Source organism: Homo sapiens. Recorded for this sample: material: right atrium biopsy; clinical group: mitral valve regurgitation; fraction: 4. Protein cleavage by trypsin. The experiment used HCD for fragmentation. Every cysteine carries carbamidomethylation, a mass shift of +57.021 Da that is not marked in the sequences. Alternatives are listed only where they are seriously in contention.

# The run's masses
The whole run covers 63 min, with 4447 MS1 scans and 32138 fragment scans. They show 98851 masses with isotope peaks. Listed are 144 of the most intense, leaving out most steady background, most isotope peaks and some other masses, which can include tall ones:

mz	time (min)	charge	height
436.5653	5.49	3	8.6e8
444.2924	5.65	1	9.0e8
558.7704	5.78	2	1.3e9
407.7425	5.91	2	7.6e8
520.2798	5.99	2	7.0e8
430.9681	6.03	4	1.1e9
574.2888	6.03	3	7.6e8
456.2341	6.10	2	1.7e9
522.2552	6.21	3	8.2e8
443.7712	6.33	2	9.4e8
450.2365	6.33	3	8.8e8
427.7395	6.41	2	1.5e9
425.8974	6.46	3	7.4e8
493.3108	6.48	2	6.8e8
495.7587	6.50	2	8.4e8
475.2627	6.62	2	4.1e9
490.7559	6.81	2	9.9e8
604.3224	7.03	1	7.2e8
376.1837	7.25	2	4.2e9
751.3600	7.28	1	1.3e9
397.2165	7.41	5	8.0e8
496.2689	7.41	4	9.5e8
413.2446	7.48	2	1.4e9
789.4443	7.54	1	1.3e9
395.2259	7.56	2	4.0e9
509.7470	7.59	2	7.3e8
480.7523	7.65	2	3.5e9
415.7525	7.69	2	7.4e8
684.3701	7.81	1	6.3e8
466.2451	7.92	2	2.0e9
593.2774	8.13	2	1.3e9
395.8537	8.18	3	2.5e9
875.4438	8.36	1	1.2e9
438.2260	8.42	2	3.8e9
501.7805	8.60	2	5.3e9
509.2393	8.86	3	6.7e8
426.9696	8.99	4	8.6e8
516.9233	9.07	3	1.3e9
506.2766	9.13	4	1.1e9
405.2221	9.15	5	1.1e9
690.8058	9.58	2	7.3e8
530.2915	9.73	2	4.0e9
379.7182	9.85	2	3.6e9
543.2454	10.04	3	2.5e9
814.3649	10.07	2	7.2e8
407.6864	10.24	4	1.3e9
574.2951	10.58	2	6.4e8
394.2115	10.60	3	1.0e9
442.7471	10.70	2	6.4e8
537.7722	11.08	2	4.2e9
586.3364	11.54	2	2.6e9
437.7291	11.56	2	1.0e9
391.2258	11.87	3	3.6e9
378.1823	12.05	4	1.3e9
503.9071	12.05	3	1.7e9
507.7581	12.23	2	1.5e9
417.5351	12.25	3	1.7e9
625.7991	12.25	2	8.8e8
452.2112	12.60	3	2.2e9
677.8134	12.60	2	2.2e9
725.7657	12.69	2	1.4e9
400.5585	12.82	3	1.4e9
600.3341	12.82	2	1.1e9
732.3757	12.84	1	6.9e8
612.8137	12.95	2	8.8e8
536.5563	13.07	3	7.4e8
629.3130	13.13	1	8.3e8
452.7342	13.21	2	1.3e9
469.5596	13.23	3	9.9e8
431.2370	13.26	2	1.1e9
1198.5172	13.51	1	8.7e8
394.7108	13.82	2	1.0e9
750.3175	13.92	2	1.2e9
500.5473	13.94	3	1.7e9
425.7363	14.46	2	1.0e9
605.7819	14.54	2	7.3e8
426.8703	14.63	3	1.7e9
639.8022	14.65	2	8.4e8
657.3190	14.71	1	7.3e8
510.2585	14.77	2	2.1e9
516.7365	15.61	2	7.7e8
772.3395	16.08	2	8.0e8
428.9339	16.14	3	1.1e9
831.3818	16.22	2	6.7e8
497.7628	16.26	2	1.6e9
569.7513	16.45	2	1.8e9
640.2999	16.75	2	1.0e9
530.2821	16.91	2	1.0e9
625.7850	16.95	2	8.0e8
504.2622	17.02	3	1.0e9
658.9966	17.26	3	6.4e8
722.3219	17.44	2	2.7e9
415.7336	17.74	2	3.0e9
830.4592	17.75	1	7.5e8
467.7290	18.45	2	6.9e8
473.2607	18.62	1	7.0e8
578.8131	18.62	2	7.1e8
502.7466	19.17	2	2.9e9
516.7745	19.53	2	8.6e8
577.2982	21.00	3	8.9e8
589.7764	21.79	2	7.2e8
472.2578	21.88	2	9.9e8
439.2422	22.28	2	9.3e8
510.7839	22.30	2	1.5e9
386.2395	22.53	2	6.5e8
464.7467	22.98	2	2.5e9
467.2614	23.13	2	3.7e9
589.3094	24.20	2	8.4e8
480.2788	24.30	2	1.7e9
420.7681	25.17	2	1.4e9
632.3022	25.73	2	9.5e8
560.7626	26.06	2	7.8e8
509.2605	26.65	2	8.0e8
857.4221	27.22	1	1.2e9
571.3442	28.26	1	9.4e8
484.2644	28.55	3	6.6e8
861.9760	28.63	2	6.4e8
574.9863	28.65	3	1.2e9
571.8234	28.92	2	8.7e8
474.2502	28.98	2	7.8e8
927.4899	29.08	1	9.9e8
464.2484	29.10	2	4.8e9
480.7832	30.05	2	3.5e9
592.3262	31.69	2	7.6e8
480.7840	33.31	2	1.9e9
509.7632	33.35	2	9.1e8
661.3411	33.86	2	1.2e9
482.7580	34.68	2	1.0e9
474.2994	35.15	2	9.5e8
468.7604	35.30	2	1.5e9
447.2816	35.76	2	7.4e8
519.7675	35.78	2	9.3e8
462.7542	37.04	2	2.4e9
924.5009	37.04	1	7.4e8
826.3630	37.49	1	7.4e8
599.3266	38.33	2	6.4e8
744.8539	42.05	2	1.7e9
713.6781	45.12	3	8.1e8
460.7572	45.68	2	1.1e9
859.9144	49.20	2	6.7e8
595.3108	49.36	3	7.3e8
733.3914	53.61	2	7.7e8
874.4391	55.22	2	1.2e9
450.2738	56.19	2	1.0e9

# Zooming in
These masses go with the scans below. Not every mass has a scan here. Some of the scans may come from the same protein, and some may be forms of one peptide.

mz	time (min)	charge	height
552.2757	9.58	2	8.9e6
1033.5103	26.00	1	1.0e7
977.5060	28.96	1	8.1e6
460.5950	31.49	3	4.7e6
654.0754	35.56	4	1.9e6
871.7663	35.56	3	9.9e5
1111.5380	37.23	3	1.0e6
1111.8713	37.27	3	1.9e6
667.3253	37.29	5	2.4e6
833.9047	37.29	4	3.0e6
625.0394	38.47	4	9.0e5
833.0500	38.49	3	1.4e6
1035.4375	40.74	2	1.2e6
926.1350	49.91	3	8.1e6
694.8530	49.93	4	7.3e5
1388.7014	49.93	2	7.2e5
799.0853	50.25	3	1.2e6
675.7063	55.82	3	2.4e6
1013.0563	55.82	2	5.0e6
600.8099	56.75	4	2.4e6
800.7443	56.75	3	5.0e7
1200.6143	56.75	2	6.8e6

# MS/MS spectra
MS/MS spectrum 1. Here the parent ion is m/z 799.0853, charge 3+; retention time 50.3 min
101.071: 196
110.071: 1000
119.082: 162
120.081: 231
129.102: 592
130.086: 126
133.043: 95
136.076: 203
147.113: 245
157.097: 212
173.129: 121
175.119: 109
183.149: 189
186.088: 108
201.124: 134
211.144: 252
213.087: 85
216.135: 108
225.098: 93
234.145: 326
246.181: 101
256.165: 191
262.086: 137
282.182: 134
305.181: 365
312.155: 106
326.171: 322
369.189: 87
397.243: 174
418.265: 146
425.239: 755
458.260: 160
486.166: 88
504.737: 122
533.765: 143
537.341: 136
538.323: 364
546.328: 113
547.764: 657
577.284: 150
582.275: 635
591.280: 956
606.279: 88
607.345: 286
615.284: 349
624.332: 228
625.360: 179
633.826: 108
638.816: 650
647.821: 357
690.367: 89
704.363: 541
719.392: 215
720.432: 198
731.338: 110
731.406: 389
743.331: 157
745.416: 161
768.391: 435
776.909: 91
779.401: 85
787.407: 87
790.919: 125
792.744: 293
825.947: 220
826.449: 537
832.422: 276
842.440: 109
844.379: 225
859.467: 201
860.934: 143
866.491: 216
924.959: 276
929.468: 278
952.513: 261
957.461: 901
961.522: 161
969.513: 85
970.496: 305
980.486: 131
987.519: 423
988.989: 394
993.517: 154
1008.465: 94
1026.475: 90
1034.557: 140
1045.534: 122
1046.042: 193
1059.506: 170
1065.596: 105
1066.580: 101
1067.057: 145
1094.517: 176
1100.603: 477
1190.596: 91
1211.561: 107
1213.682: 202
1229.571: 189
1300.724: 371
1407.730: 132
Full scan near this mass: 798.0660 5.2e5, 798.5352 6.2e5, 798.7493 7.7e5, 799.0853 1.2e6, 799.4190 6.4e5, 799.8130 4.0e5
Marked peaks: no ion series assigned
Proposed peptide: not identified

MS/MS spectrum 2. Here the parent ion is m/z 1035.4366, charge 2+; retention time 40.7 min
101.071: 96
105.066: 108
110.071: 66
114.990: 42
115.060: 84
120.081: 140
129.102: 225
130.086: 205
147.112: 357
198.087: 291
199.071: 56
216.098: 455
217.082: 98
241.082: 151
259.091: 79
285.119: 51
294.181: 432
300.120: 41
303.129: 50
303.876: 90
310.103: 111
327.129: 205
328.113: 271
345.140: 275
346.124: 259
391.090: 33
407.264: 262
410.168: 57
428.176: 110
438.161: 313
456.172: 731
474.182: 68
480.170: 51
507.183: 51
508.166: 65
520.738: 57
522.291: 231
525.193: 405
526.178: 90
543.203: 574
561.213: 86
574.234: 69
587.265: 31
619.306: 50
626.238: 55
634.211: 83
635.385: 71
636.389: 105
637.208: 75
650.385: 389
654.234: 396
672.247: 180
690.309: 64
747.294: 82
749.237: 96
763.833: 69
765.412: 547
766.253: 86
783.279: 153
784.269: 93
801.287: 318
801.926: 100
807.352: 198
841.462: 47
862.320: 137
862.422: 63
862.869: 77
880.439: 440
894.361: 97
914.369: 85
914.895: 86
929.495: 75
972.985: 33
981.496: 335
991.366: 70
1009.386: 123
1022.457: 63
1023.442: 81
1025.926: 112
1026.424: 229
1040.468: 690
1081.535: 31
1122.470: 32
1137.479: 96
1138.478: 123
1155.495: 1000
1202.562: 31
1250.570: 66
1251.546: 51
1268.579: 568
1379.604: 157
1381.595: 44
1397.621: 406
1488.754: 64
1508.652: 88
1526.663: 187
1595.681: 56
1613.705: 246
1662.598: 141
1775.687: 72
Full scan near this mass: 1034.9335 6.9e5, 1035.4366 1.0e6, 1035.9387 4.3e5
Marked peaks: no ion series assigned
Proposed peptide: no reliable match

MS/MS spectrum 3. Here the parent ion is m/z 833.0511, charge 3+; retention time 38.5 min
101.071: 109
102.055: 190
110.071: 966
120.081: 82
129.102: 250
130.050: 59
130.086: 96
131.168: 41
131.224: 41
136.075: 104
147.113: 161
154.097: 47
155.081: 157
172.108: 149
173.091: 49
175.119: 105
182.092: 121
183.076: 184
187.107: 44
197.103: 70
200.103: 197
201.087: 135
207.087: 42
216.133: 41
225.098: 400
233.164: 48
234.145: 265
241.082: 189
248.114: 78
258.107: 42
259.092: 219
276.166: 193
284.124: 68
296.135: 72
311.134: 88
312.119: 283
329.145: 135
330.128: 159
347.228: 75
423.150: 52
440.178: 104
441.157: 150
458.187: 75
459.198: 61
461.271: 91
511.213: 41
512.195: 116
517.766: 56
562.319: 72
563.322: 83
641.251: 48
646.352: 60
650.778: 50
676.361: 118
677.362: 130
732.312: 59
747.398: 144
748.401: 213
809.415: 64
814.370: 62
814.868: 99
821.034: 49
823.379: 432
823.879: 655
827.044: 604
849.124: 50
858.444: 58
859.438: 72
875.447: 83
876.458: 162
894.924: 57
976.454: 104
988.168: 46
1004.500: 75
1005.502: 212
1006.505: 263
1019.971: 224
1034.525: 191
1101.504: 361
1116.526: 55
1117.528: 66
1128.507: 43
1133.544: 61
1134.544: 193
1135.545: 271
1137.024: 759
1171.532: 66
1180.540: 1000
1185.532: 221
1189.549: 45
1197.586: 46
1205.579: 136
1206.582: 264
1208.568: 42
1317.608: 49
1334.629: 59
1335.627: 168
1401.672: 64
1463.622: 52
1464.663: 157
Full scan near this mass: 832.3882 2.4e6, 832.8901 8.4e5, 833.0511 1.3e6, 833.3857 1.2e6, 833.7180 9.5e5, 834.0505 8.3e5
Marked peaks: 175.119: y_1; 276.166: y_2; 646.352: y_6; 809.415: y_7; 1034.525: y_9; 517.766: y_9^2; 1197.586: y_10; 1401.672: y_12; 894.924: y_15^2; 976.454: y_16^2; 1019.971: y_17^2; 1101.504: y_18^2; 1137.024: y_19^2; 1180.540: y_20^2; 225.098: b_2; 296.135: b_3; 459.198: b_4; 650.778: b_11^2; 1463.622: b_12; 732.312: b_12^2; 1128.507: y_19-NH3^2; 1171.532: y_20-H2O^2; 207.087: b_2-H2O; 197.103: a_2; 827.044: parent-H2O^3; 101.071: imm(Q); 102.055: imm(E); 110.071: imm(H); 120.081: imm(F); 136.075: imm(Y)
Proposed peptide: HSAYSYCGR[+14.0157]GFYPQYGALETR, probability 85%
Source protein: KN motif and ankyrin repeat domain-containing protein 2 (KANK2, Q63ZY3)

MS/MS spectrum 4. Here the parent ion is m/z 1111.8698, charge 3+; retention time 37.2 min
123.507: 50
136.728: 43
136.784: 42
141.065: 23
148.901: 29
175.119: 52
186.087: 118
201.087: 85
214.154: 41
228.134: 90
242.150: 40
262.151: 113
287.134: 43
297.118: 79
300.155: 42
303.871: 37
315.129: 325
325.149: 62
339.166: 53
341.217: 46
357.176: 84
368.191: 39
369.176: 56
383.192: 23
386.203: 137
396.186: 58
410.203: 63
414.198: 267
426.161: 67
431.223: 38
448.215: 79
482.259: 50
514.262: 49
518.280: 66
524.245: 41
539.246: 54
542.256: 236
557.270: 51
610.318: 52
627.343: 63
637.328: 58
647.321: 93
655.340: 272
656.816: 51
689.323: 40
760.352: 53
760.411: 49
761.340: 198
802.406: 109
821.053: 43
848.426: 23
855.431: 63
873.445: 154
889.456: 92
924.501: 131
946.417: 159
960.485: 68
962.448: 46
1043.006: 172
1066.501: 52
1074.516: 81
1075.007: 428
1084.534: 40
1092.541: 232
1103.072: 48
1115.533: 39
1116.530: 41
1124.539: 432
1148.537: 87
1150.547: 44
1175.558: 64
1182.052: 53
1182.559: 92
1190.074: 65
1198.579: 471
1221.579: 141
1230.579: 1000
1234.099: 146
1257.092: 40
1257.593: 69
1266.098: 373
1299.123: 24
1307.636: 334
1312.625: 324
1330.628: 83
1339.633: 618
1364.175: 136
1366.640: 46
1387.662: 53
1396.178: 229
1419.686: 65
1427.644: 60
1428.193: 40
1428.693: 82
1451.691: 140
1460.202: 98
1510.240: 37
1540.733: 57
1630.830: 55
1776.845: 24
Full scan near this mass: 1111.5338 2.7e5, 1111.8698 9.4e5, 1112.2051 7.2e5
Marked peaks: 175.119: y_1; 262.151: y_2; 448.215: y_4; 761.340: y_7; 946.417: y_9; 1074.516: y_10; 1175.558: y_11; 1312.625: y_12; 656.816: y_12^2; 1427.644: y_13; 1540.733: y_14; 1776.845: y_16; 962.448: y_17^2; 1075.007: y_19^2; 1124.539: y_20^2; 1182.052: y_21^2; 1230.579: y_22^2; 1266.098: y_23^2; 1339.633: y_24^2; 1396.178: y_25^2; 1460.202: y_26^2; 186.087: b_3; 315.129: b_4; 414.198: b_5; 542.256: b_6; 655.340: b_7; 802.406: b_8; 873.445: b_9; 1043.006: y_19-CH4SO^2; 1066.501: y_19-NH3^2; 1092.541: y_20-CH4SO^2; 1115.533: y_20-H2O^2; 1198.579: y_22-CH4SO^2; 1221.579: y_22-H2O^2; 1234.099: y_23-CH4SO^2; 1257.092: y_23-H2O^2; 1257.593: y_23-NH3^2; 1307.636: y_24-CH4SO^2; 1330.628: y_24-H2O^2; 1364.175: y_25-CH4SO^2; 1387.662: y_25-NH3^2; 1451.691: y_26-NH3^2; 297.118: b_4-H2O; 396.186: b_5-H2O; 524.245: b_6-H2O; 637.328: b_7-H2O; 855.431: b_9-H2O; 287.134: a_4; 386.203: a_5; 514.262: a_6; 627.343: a_7; 201.087: int(AE); 214.154: int(QI-CO); 228.134: int(VQ); 242.150: int(QI); 300.155: int(AEV); 339.166: int(EVQ-H2O); 341.217: int(VQI); 357.176: int(EVQ); 383.192: int(APDV); 1182.559: y_21^2+i
Proposed peptide: GGAEVQIFAPDVPQM[+15.9949]HVIDHTKGQPSEGESR isolated at M+1, probability 95%
Source protein: Glutamine amidotransferase-like class 1 domain-containing protein 3, mitochondrial (GATD3, P0DPI2)

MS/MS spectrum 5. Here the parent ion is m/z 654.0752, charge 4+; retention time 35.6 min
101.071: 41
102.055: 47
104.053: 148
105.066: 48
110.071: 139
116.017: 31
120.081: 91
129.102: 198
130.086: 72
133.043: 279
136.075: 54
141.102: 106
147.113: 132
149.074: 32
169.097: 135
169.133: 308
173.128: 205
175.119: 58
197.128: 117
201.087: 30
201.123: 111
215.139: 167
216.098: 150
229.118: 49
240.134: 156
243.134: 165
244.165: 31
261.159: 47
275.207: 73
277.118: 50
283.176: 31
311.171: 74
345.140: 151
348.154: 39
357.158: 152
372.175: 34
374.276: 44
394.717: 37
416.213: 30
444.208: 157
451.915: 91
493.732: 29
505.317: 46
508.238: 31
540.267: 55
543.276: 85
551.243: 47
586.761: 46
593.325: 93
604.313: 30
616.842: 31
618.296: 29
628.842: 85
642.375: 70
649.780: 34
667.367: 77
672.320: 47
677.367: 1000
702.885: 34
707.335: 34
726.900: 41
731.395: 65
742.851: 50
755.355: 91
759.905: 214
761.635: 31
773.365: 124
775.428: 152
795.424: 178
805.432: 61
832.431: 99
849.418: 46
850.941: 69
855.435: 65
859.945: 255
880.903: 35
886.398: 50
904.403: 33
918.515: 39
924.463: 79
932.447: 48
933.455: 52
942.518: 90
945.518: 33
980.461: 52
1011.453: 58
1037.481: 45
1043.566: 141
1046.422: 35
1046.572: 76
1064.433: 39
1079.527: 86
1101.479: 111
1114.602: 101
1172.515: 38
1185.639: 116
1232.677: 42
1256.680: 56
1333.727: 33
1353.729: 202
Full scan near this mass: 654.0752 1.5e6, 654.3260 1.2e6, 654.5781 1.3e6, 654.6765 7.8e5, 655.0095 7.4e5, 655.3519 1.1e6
Marked peaks: 147.113: y_1; 275.207: y_2; 374.276: y_3; 505.317: y_4; 642.375: y_5; 942.518: y_8; 1043.566: y_9; 1114.602: y_10; 1185.639: y_11; 593.325: y_11^2; 1256.680: y_12; 628.842: y_12^2; 1353.729: y_13; 677.367: y_13^2; 451.915: y_13^3; 726.900: y_14^2; 775.428: y_15^2; 216.098: b_2; 345.140: b_3; 444.208: b_4; 543.276: b_5; 672.320: b_6; 773.365: b_7; 904.403: b_8; 1064.433: b_9; 129.102: y_1-H2O; 130.086: y_1-NH3; 755.355: b_7-H2O; 886.398: b_8-H2O; 1046.422: b_9-H2O; 416.213: a_4; 141.102: int(PA-CO); 169.097: int(PA); 169.133: int(PV-CO); 197.128: int(PV); 201.123: int(EV-CO); 229.118: int(EV); 240.134: int(PAA); 311.171: int(PAAA); 357.158: int(CPV); 101.071: imm(Q); 102.055: imm(E); 104.053: imm(M); 110.071: imm(H); 133.043: imm(C(cam))
Proposed peptide: SQEVVETMCPVPAAATSNVHMVKK, probability 99%
Source protein: KN motif and ankyrin repeat domain-containing protein 2 (KANK2, Q63ZY3)
Likely also present: LEEAGGATSVQIEMNKKR, charge 3, m/z 654.34; its peaks: 175.119: y_1; 243.134: b_2; 372.175: b_3; 805.432: y_6; 918.515: y_7; 1046.572: y_8; 1232.677: y_10; 1333.727: y_11

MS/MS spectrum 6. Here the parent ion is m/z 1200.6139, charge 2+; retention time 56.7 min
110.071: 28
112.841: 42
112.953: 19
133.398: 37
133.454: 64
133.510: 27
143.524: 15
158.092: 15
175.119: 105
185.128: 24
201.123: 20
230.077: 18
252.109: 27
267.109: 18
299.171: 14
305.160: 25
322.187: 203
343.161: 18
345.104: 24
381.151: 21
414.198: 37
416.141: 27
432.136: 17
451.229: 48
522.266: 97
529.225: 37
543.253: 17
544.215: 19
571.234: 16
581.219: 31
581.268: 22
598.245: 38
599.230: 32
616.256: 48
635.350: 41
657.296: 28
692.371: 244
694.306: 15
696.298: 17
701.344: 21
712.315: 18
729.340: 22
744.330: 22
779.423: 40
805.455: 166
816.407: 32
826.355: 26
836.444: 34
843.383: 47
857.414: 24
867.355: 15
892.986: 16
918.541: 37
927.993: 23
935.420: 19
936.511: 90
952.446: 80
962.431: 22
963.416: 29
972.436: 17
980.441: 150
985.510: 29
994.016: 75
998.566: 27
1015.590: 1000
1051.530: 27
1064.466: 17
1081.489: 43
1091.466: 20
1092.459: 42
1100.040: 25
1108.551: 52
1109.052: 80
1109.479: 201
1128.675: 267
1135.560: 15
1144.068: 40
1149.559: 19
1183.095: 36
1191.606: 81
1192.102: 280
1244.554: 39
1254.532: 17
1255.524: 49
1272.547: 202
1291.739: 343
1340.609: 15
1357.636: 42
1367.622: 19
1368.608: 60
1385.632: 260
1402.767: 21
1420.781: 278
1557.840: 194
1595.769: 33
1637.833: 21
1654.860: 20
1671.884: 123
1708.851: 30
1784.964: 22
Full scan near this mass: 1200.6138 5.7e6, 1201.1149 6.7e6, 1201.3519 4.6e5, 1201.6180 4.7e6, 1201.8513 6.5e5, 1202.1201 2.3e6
Marked peaks: 175.119: y_1; 322.187: y_2; 451.229: y_3; 522.266: y_4; 635.350: y_5; 692.371: y_6; 805.455: y_7; 918.541: y_8; 1015.590: y_9; 1128.675: y_10; 1291.739: y_11; 1420.781: y_12; 1557.840: y_13; 779.423: y_13^2; 1671.884: y_14; 836.444: y_14^2; 1784.964: y_15; 892.986: y_15^2; 936.511: y_16^2; 994.016: y_17^2; 1051.530: y_18^2; 1108.551: y_19^2; 1144.068: y_20^2; 185.128: b_2; 299.171: b_3; 414.198: b_4; 529.225: b_5; 616.256: b_6; 729.340: b_7; 843.383: b_8; 980.441: b_9; 1109.479: b_10; 1272.547: b_11; 1385.632: b_12; 1595.769: b_14; 1708.851: b_15; 158.092: y_1-NH3; 305.160: y_2-NH3; 998.566: y_9-NH3; 1402.767: y_12-H2O; 1654.860: y_14-NH3; 927.993: y_16-NH3^2; 985.510: y_17-NH3^2; 1100.040: y_19-NH3^2; 1135.560: y_20-NH3^2; 598.245: b_6-H2O; 599.230: b_6-NH3; 712.315: b_7-NH3; 826.355: b_8-NH3; 962.431: b_9-H2O; 963.416: b_9-NH3; 1091.466: b_10-H2O; 1092.459: b_10-NH3; 1254.532: b_11-H2O; 1255.524: b_11-NH3; 1367.622: b_12-H2O; 1368.608: b_12-NH3; 701.344: a_7; 952.446: a_9; 1081.489: a_10; 1244.554: a_11; 1357.636: a_12; 1191.606: parent-H2O^2; 1192.102: parent-NH3^2; 201.123: int(SL); 230.077: int(ND); 252.109: int(NH); 267.109: int(HE); 345.104: int(NDN[+0.9840]); 381.151: int(NHE); 416.141: int(ANDN[+0.9840]); 432.136: int(NDN[+0.9840]S); 543.253: int(HEYL); 544.215: int(NHEY); 110.071: imm(H); 1109.052: y_19^2+i
Proposed peptide: IANDN[+0.9840]SLNHEYLPILGLAEFR, probability 99%
Source protein: Aspartate aminotransferase, cytoplasmic (GOT1, P17174)

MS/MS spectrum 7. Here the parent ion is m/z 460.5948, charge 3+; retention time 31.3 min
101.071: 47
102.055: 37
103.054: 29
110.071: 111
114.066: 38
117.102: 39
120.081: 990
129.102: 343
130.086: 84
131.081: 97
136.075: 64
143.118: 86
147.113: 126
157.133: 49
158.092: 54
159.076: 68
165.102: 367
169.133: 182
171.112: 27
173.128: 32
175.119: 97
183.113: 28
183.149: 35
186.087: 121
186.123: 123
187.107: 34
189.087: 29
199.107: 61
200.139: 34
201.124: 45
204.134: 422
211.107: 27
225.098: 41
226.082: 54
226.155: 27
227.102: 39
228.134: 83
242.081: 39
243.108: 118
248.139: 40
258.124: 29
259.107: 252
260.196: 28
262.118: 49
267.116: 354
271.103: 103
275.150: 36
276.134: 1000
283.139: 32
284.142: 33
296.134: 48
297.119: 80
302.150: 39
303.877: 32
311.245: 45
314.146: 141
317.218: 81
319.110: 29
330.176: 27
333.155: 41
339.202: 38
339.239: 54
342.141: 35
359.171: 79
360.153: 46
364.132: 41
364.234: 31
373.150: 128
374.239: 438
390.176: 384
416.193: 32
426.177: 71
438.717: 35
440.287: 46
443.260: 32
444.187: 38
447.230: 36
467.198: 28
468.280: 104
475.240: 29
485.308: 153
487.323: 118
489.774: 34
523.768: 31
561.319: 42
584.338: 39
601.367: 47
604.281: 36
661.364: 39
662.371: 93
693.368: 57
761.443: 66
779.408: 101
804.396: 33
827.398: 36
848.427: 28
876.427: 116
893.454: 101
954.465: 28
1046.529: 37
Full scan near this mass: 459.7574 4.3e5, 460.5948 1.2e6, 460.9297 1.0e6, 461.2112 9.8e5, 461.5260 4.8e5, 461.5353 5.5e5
Marked peaks: no ion series assigned
Proposed peptide: no confident match

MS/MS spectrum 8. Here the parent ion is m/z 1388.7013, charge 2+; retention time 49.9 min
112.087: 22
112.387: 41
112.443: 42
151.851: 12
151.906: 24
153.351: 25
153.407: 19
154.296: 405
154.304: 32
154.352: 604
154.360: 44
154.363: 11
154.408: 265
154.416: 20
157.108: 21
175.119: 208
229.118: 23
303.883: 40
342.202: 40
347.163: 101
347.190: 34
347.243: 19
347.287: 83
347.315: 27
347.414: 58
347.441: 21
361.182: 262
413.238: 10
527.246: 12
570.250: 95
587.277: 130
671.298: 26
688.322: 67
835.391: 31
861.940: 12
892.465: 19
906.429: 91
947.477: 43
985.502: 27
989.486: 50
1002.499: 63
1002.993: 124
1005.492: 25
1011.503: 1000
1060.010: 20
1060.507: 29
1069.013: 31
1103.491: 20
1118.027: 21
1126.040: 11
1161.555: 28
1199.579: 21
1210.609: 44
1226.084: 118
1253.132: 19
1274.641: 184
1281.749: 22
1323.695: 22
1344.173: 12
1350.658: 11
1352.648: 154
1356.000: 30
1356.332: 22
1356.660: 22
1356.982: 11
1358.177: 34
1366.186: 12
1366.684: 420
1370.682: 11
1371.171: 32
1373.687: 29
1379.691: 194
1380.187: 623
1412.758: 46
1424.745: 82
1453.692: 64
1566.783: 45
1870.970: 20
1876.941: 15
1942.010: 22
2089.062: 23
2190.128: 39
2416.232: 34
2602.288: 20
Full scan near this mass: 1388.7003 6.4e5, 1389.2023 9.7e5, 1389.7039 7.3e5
Marked peaks: 175.119: y_1; 361.182: y_3; 587.277: y_5; 688.322: y_6; 835.391: y_7; 906.429: y_8; 1005.492: y_9; 1352.648: y_12; 1453.692: y_13; 1566.783: y_14; 861.940: y_15^2; 947.477: y_17^2; 1011.503: y_18^2; 1069.013: y_19^2; 1126.040: y_20^2; 1161.555: y_21^2; 1274.641: y_23^2; 229.118: b_2; 342.202: b_3; 1210.609: b_11; 1323.695: b_12; 1424.745: b_13; 1870.970: b_17; 1942.010: b_18; 2089.062: b_19; 2190.128: b_20; 2416.232: b_22; 2602.288: b_24; 157.108: y_1-H2O; 570.250: y_5-NH3; 671.298: y_6-NH3; 1876.941: y_17-NH3; 1002.499: y_18-H2O^2; 1002.993: y_18-NH3^2; 1060.010: y_19-H2O^2; 1060.507: y_19-NH3^2; 1379.691: parent-H2O^2; 1380.187: parent-NH3^2; 112.087: imm(R-NH3)
Proposed peptide: VEIIANDQGNRITPSYVAFTPEGER, probability 99%
Source protein: Endoplasmic reticulum chaperone BiP (HSPA5, P11021)

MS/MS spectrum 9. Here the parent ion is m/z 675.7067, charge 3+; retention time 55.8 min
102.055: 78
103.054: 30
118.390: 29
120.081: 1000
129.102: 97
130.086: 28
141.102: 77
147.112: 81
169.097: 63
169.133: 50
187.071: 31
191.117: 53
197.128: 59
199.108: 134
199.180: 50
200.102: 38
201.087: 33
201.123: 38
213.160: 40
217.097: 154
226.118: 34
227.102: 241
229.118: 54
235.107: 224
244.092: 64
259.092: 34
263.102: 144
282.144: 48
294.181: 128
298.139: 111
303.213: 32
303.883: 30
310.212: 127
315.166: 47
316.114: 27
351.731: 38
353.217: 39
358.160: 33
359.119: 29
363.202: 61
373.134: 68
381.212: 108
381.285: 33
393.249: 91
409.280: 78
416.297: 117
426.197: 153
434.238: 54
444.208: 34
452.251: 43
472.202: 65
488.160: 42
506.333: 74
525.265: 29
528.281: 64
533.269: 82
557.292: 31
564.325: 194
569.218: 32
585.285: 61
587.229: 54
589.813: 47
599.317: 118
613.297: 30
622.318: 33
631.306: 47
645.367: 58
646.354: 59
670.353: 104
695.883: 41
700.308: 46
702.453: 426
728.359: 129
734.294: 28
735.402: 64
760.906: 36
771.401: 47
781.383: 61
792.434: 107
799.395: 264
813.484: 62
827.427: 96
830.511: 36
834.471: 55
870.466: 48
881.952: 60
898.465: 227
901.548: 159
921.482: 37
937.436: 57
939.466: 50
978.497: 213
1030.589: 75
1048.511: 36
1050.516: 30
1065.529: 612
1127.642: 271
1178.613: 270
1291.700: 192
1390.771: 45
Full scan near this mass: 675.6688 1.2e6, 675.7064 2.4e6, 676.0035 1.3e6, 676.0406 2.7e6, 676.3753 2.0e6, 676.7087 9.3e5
Marked peaks: 147.112: y_1; 294.181: y_2; 393.249: y_3; 197.128: y_3^2; 506.333: y_4; 702.453: y_6; 351.731: y_6^2; 830.511: y_7; 901.548: y_8; 1030.589: y_9; 1127.642: y_10; 564.325: y_10^2; 169.097: b_2; 452.251: b_5; 599.317: b_6; 670.353: b_7; 799.395: b_8; 898.465: b_9; 129.102: y_1-H2O; 130.086: y_1-NH3; 813.484: y_7-NH3; 434.238: b_5-H2O; 781.383: b_8-H2O; 141.102: a_2; 771.401: a_8; 870.466: a_9; 282.144: int(PPS); 298.139: int(PQ[+0.9840]A); 310.212: int(PVL); 381.212: int(PPSV); 409.280: int(PVLV); 426.197: int(PQ[+0.9840]AQ); 528.281: int(PPSVF); 622.318: int(PQ[+0.9840]AQPV); 631.306: int(PSVFAE); 102.055: imm(E); 120.081: imm(F)
Proposed peptide: APPSVFAEVPQ[+0.9840]AQPVLVFK, probability 99%
Source protein: Aspartate aminotransferase, cytoplasmic (GOT1, P17174)

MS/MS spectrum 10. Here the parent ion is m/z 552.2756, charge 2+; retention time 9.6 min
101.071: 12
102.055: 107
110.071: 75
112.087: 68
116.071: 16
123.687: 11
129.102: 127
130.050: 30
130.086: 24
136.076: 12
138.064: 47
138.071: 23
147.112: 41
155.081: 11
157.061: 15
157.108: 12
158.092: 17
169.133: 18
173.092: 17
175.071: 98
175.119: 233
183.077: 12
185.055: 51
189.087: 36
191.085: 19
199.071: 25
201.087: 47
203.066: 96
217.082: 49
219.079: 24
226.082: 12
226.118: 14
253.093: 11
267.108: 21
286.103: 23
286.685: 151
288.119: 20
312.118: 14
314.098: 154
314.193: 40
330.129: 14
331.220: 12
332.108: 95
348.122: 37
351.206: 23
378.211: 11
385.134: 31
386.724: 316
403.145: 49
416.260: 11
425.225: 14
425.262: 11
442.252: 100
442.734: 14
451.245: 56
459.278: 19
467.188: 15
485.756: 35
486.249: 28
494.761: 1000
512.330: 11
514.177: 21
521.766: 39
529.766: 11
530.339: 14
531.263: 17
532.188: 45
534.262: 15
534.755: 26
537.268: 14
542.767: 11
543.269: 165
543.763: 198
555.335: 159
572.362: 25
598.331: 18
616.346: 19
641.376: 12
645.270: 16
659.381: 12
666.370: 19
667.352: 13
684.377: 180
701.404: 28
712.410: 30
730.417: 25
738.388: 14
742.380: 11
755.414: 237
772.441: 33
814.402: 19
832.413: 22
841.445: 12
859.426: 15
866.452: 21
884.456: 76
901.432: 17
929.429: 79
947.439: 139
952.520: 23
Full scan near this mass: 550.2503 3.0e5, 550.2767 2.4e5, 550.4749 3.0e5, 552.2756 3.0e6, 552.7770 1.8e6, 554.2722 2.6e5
Marked peaks: 175.119: y_1; 331.220: y_2; 459.278: y_3; 572.362: y_4; 286.685: y_4^2; 701.404: y_5; 351.206: y_5^2; 772.441: y_6; 386.724: y_6^2; 451.245: y_7^2; 494.761: y_8^2; 203.066: b_2; 332.108: b_3; 403.145: b_4; 532.188: b_5; 645.270: b_6; 929.429: b_8; 157.108: y_1-H2O; 158.092: y_1-NH3; 314.193: y_2-NH3; 442.252: y_3-NH3; 555.335: y_4-NH3; 684.377: y_5-NH3; 755.414: y_6-NH3; 378.211: y_6-NH3^2; 884.456: y_7-NH3; 442.734: y_7-NH3^2; 485.756: y_8-H2O^2; 486.249: y_8-NH3^2; 185.055: b_2-H2O; 314.098: b_3-H2O; 385.134: b_4-H2O; 514.177: b_5-H2O; 175.071: a_2; 901.432: a_8; 543.269: parent-H2O^2; 543.763: parent-NH3^2; 173.092: int(EA-CO); 183.077: int(EA-H2O); 189.087: int(SE-CO); 199.071: int(SE-H2O); 201.087: int(EA); 217.082: int(SE); 288.119: int(SEA); 312.118: int(EAE-H2O); 330.129: int(EAE); 101.071: imm(Q); 102.055: imm(E); 112.087: imm(R-NH3)
Proposed peptide: DSEAELQRR, probability 99%
Source protein: Septin-7 (SEPTIN7, Q16181)

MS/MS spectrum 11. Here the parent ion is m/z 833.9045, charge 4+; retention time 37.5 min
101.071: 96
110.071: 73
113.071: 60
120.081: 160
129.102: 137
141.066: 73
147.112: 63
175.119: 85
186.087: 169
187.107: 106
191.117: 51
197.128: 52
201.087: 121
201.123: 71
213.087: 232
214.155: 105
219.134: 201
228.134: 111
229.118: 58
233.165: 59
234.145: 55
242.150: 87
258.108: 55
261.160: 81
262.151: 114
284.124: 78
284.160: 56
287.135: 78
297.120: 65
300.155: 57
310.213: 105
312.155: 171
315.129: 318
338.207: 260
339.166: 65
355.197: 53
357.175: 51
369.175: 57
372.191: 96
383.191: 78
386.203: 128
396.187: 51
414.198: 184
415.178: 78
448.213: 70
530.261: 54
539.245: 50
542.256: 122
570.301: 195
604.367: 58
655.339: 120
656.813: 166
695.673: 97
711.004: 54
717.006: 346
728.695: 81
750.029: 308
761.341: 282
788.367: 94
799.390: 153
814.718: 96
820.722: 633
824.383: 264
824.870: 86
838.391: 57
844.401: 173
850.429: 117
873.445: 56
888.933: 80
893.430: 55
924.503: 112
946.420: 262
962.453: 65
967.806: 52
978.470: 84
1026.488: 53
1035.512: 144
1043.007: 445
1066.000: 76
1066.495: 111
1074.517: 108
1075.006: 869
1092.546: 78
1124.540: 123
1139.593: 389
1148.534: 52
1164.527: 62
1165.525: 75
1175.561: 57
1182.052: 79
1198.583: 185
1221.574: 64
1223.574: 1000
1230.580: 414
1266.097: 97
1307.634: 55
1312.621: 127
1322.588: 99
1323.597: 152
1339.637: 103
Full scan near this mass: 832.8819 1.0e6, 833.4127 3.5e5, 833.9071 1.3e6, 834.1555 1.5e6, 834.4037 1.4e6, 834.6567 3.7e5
Marked peaks: 175.119: y_1; 262.151: y_2; 448.213: y_4; 761.341: y_7; 946.420: y_9; 1074.517: y_10; 1175.561: y_11; 1312.621: y_12; 656.813: y_12^2; 888.933: y_16^2; 962.453: y_17^2; 1026.488: y_18^2; 1075.006: y_19^2; 717.006: y_19^3; 1124.540: y_20^2; 750.029: y_20^3; 1182.052: y_21^2; 788.367: y_21^3; 1230.580: y_22^2; 820.722: y_22^3; 1266.097: y_23^2; 844.401: y_23^3; 1339.637: y_24^2; 893.430: y_24^3; 186.087: b_3; 315.129: b_4; 414.198: b_5; 542.256: b_6; 655.339: b_7; 873.445: b_9; 1043.007: y_19-CH4SO^2; 1066.000: y_19-H2O^2; 1066.495: y_19-NH3^2; 1092.546: y_20-CH4SO^2; 1198.583: y_22-CH4SO^2; 1221.574: y_22-H2O^2; 1307.634: y_24-CH4SO^2; 297.120: b_4-H2O; 396.187: b_5-H2O; 838.391: b_16-H2O^2; 287.135: a_4; 386.203: a_5; 197.128: int(VP); 201.087: int(AE); 201.123: int(EV-CO); 213.087: int(PD); 214.155: int(QI-CO); 228.134: int(VQ); 229.118: int(EV); 233.165: int(IF-CO); 242.150: int(QI); 258.108: int(GAE); 261.160: int(IF); 284.124: int(APD); 300.155: int(AEV); 312.155: int(PDV); 339.166: int(EVQ-H2O); 357.175: int(EVQ); 383.191: int(APDV); 101.071: imm(Q); 110.071: imm(H); 120.081: imm(F)
Proposed peptide: GGAEVQIFAPDVPQM[+15.9949]HVIDHTKGQPSEGESR, probability 99%
Source protein: Glutamine amidotransferase-like class 1 domain-containing protein 3, mitochondrial (GATD3, P0DPI2)

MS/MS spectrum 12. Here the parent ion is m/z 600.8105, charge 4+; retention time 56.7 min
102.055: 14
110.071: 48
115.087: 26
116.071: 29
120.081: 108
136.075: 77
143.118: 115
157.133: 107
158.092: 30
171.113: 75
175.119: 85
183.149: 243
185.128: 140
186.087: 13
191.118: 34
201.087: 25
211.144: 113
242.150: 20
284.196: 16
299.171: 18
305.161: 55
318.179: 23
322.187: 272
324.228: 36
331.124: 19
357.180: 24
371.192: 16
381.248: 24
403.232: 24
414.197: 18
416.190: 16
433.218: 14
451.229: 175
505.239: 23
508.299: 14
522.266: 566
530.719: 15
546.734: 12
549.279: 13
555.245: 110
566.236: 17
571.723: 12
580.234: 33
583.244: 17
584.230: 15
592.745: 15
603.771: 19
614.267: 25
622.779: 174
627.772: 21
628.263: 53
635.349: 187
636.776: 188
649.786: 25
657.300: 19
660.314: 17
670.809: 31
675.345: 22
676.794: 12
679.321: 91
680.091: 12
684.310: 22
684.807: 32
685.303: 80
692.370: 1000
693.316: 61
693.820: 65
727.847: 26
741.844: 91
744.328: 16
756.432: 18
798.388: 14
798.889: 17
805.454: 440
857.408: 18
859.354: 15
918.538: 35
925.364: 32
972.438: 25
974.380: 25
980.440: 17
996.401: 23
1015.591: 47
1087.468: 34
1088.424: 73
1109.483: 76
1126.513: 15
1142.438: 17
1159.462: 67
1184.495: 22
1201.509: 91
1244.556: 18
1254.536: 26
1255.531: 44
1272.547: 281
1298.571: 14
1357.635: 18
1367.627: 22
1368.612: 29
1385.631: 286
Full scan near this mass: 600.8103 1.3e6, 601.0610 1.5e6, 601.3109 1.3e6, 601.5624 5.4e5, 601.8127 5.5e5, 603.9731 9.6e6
The same neutral mass as scan 6, in a different charge state and at about the same time. Recurring here: scan 6's y_2, y_3, y_4, y_5, y_6, y_7, y_8 and y_9.
Marked peaks: 175.119: y_1; 322.187: y_2; 451.229: y_3; 522.266: y_4; 635.349: y_5; 318.179: y_5^2; 692.370: y_6; 805.454: y_7; 403.232: y_7^2; 918.538: y_8; 1015.591: y_9; 508.299: y_9^2; 185.128: b_2; 299.171: b_3; 414.197: b_4; 980.440: b_9; 1109.483: b_10; 555.245: b_10^2; 1272.547: b_11; 636.776: b_11^2; 1385.631: b_12; 693.316: b_12^2; 741.844: b_13^2; 798.388: b_14^2; 158.092: y_1-NH3; 305.161: y_2-NH3; 433.218: y_3-H2O; 505.239: y_4-NH3; 675.345: y_6-NH3; 546.734: b_10-NH3^2; 1254.536: b_11-H2O; 1255.531: b_11-NH3; 627.772: b_11-H2O^2; 628.263: b_11-NH3^2; 1367.627: b_12-H2O; 1368.612: b_12-NH3; 684.310: b_12-H2O^2; 684.807: b_12-NH3^2; 157.133: a_2; 1244.556: a_11; 1357.635: a_12; 143.118: int(LG-CO); 171.113: int(LG); 183.149: int(LP-CO); 186.087: int(AN); 201.087: int(AE); 211.144: int(LP); 242.150: int(GLA); 284.196: int(ILG); 324.228: int(LPI); 371.192: int(GLAE); 381.248: int(PILG); 102.055: imm(E); 110.071: imm(H); 120.081: imm(F); 136.075: imm(Y); 693.820: b_12^2+i; 798.889: b_14^2+i
Proposed peptide: IANDN[+0.9840]SLNHEYLPILGLAEFR, probability 50% or IANDNSLN[+0.9840]HEYLPILGLAEFR, probability 45%
The doubt is over which residue is modified.
Source protein: Aspartate aminotransferase, cytoplasmic (GOT1, P17174)

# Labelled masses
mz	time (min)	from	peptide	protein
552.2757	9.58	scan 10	DSEAELQRR	SEPTIN7
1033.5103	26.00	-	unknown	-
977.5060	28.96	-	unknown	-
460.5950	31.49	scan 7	unknown	-
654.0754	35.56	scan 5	SQEVVETMCPVPAAATSNVHMVKK	KANK2
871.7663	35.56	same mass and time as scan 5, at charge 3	SQEVVETMCPVPAAATSNVHMVKK	KANK2
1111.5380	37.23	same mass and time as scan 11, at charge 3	GGAEVQIFAPDVPQM[+15.9949]HVIDHTKGQPSEGESR	GATD3
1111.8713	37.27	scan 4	GGAEVQIFAPDVPQM[+15.9949]HVIDHTKGQPSEGESR isolated at M+1	GATD3
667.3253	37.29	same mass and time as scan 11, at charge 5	GGAEVQIFAPDVPQM[+15.9949]HVIDHTKGQPSEGESR	GATD3
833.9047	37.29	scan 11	GGAEVQIFAPDVPQM[+15.9949]HVIDHTKGQPSEGESR	GATD3
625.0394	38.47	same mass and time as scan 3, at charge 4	HSAYSYCGR[+14.0157]GFYPQYGALETR	KANK2
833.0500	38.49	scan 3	HSAYSYCGR[+14.0157]GFYPQYGALETR	KANK2
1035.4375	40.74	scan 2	unknown	-
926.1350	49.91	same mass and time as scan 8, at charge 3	VEIIANDQGNRITPSYVAFTPEGER	HSPA5
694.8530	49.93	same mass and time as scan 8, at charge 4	VEIIANDQGNRITPSYVAFTPEGER	HSPA5
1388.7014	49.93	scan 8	VEIIANDQGNRITPSYVAFTPEGER	HSPA5
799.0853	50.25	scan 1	unknown	-
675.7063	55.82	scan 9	APPSVFAEVPQ[+0.9840]AQPVLVFK	GOT1
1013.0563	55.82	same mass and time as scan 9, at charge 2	APPSVFAEVPQ[+0.9840]AQPVLVFK	GOT1
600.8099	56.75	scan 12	IANDN[+0.9840]SLNHEYLPILGLAEFR (site uncertain)	GOT1
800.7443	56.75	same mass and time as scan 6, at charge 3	IANDN[+0.9840]SLNHEYLPILGLAEFR	GOT1
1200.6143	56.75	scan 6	IANDN[+0.9840]SLNHEYLPILGLAEFR	GOT1

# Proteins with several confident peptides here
- Scans 3 and 5: 2 peptides of KN motif and ankyrin repeat domain-containing protein 2 (KANK2, Q63ZY3). These scans cover residues 97-117 and 381-404 of its 851 residues.
- Scans 6, 9 and 12: 2 peptides of Aspartate aminotransferase, cytoplasmic (GOT1, P17174). These scans cover residues 2-20 and 61-81 of its 413 residues.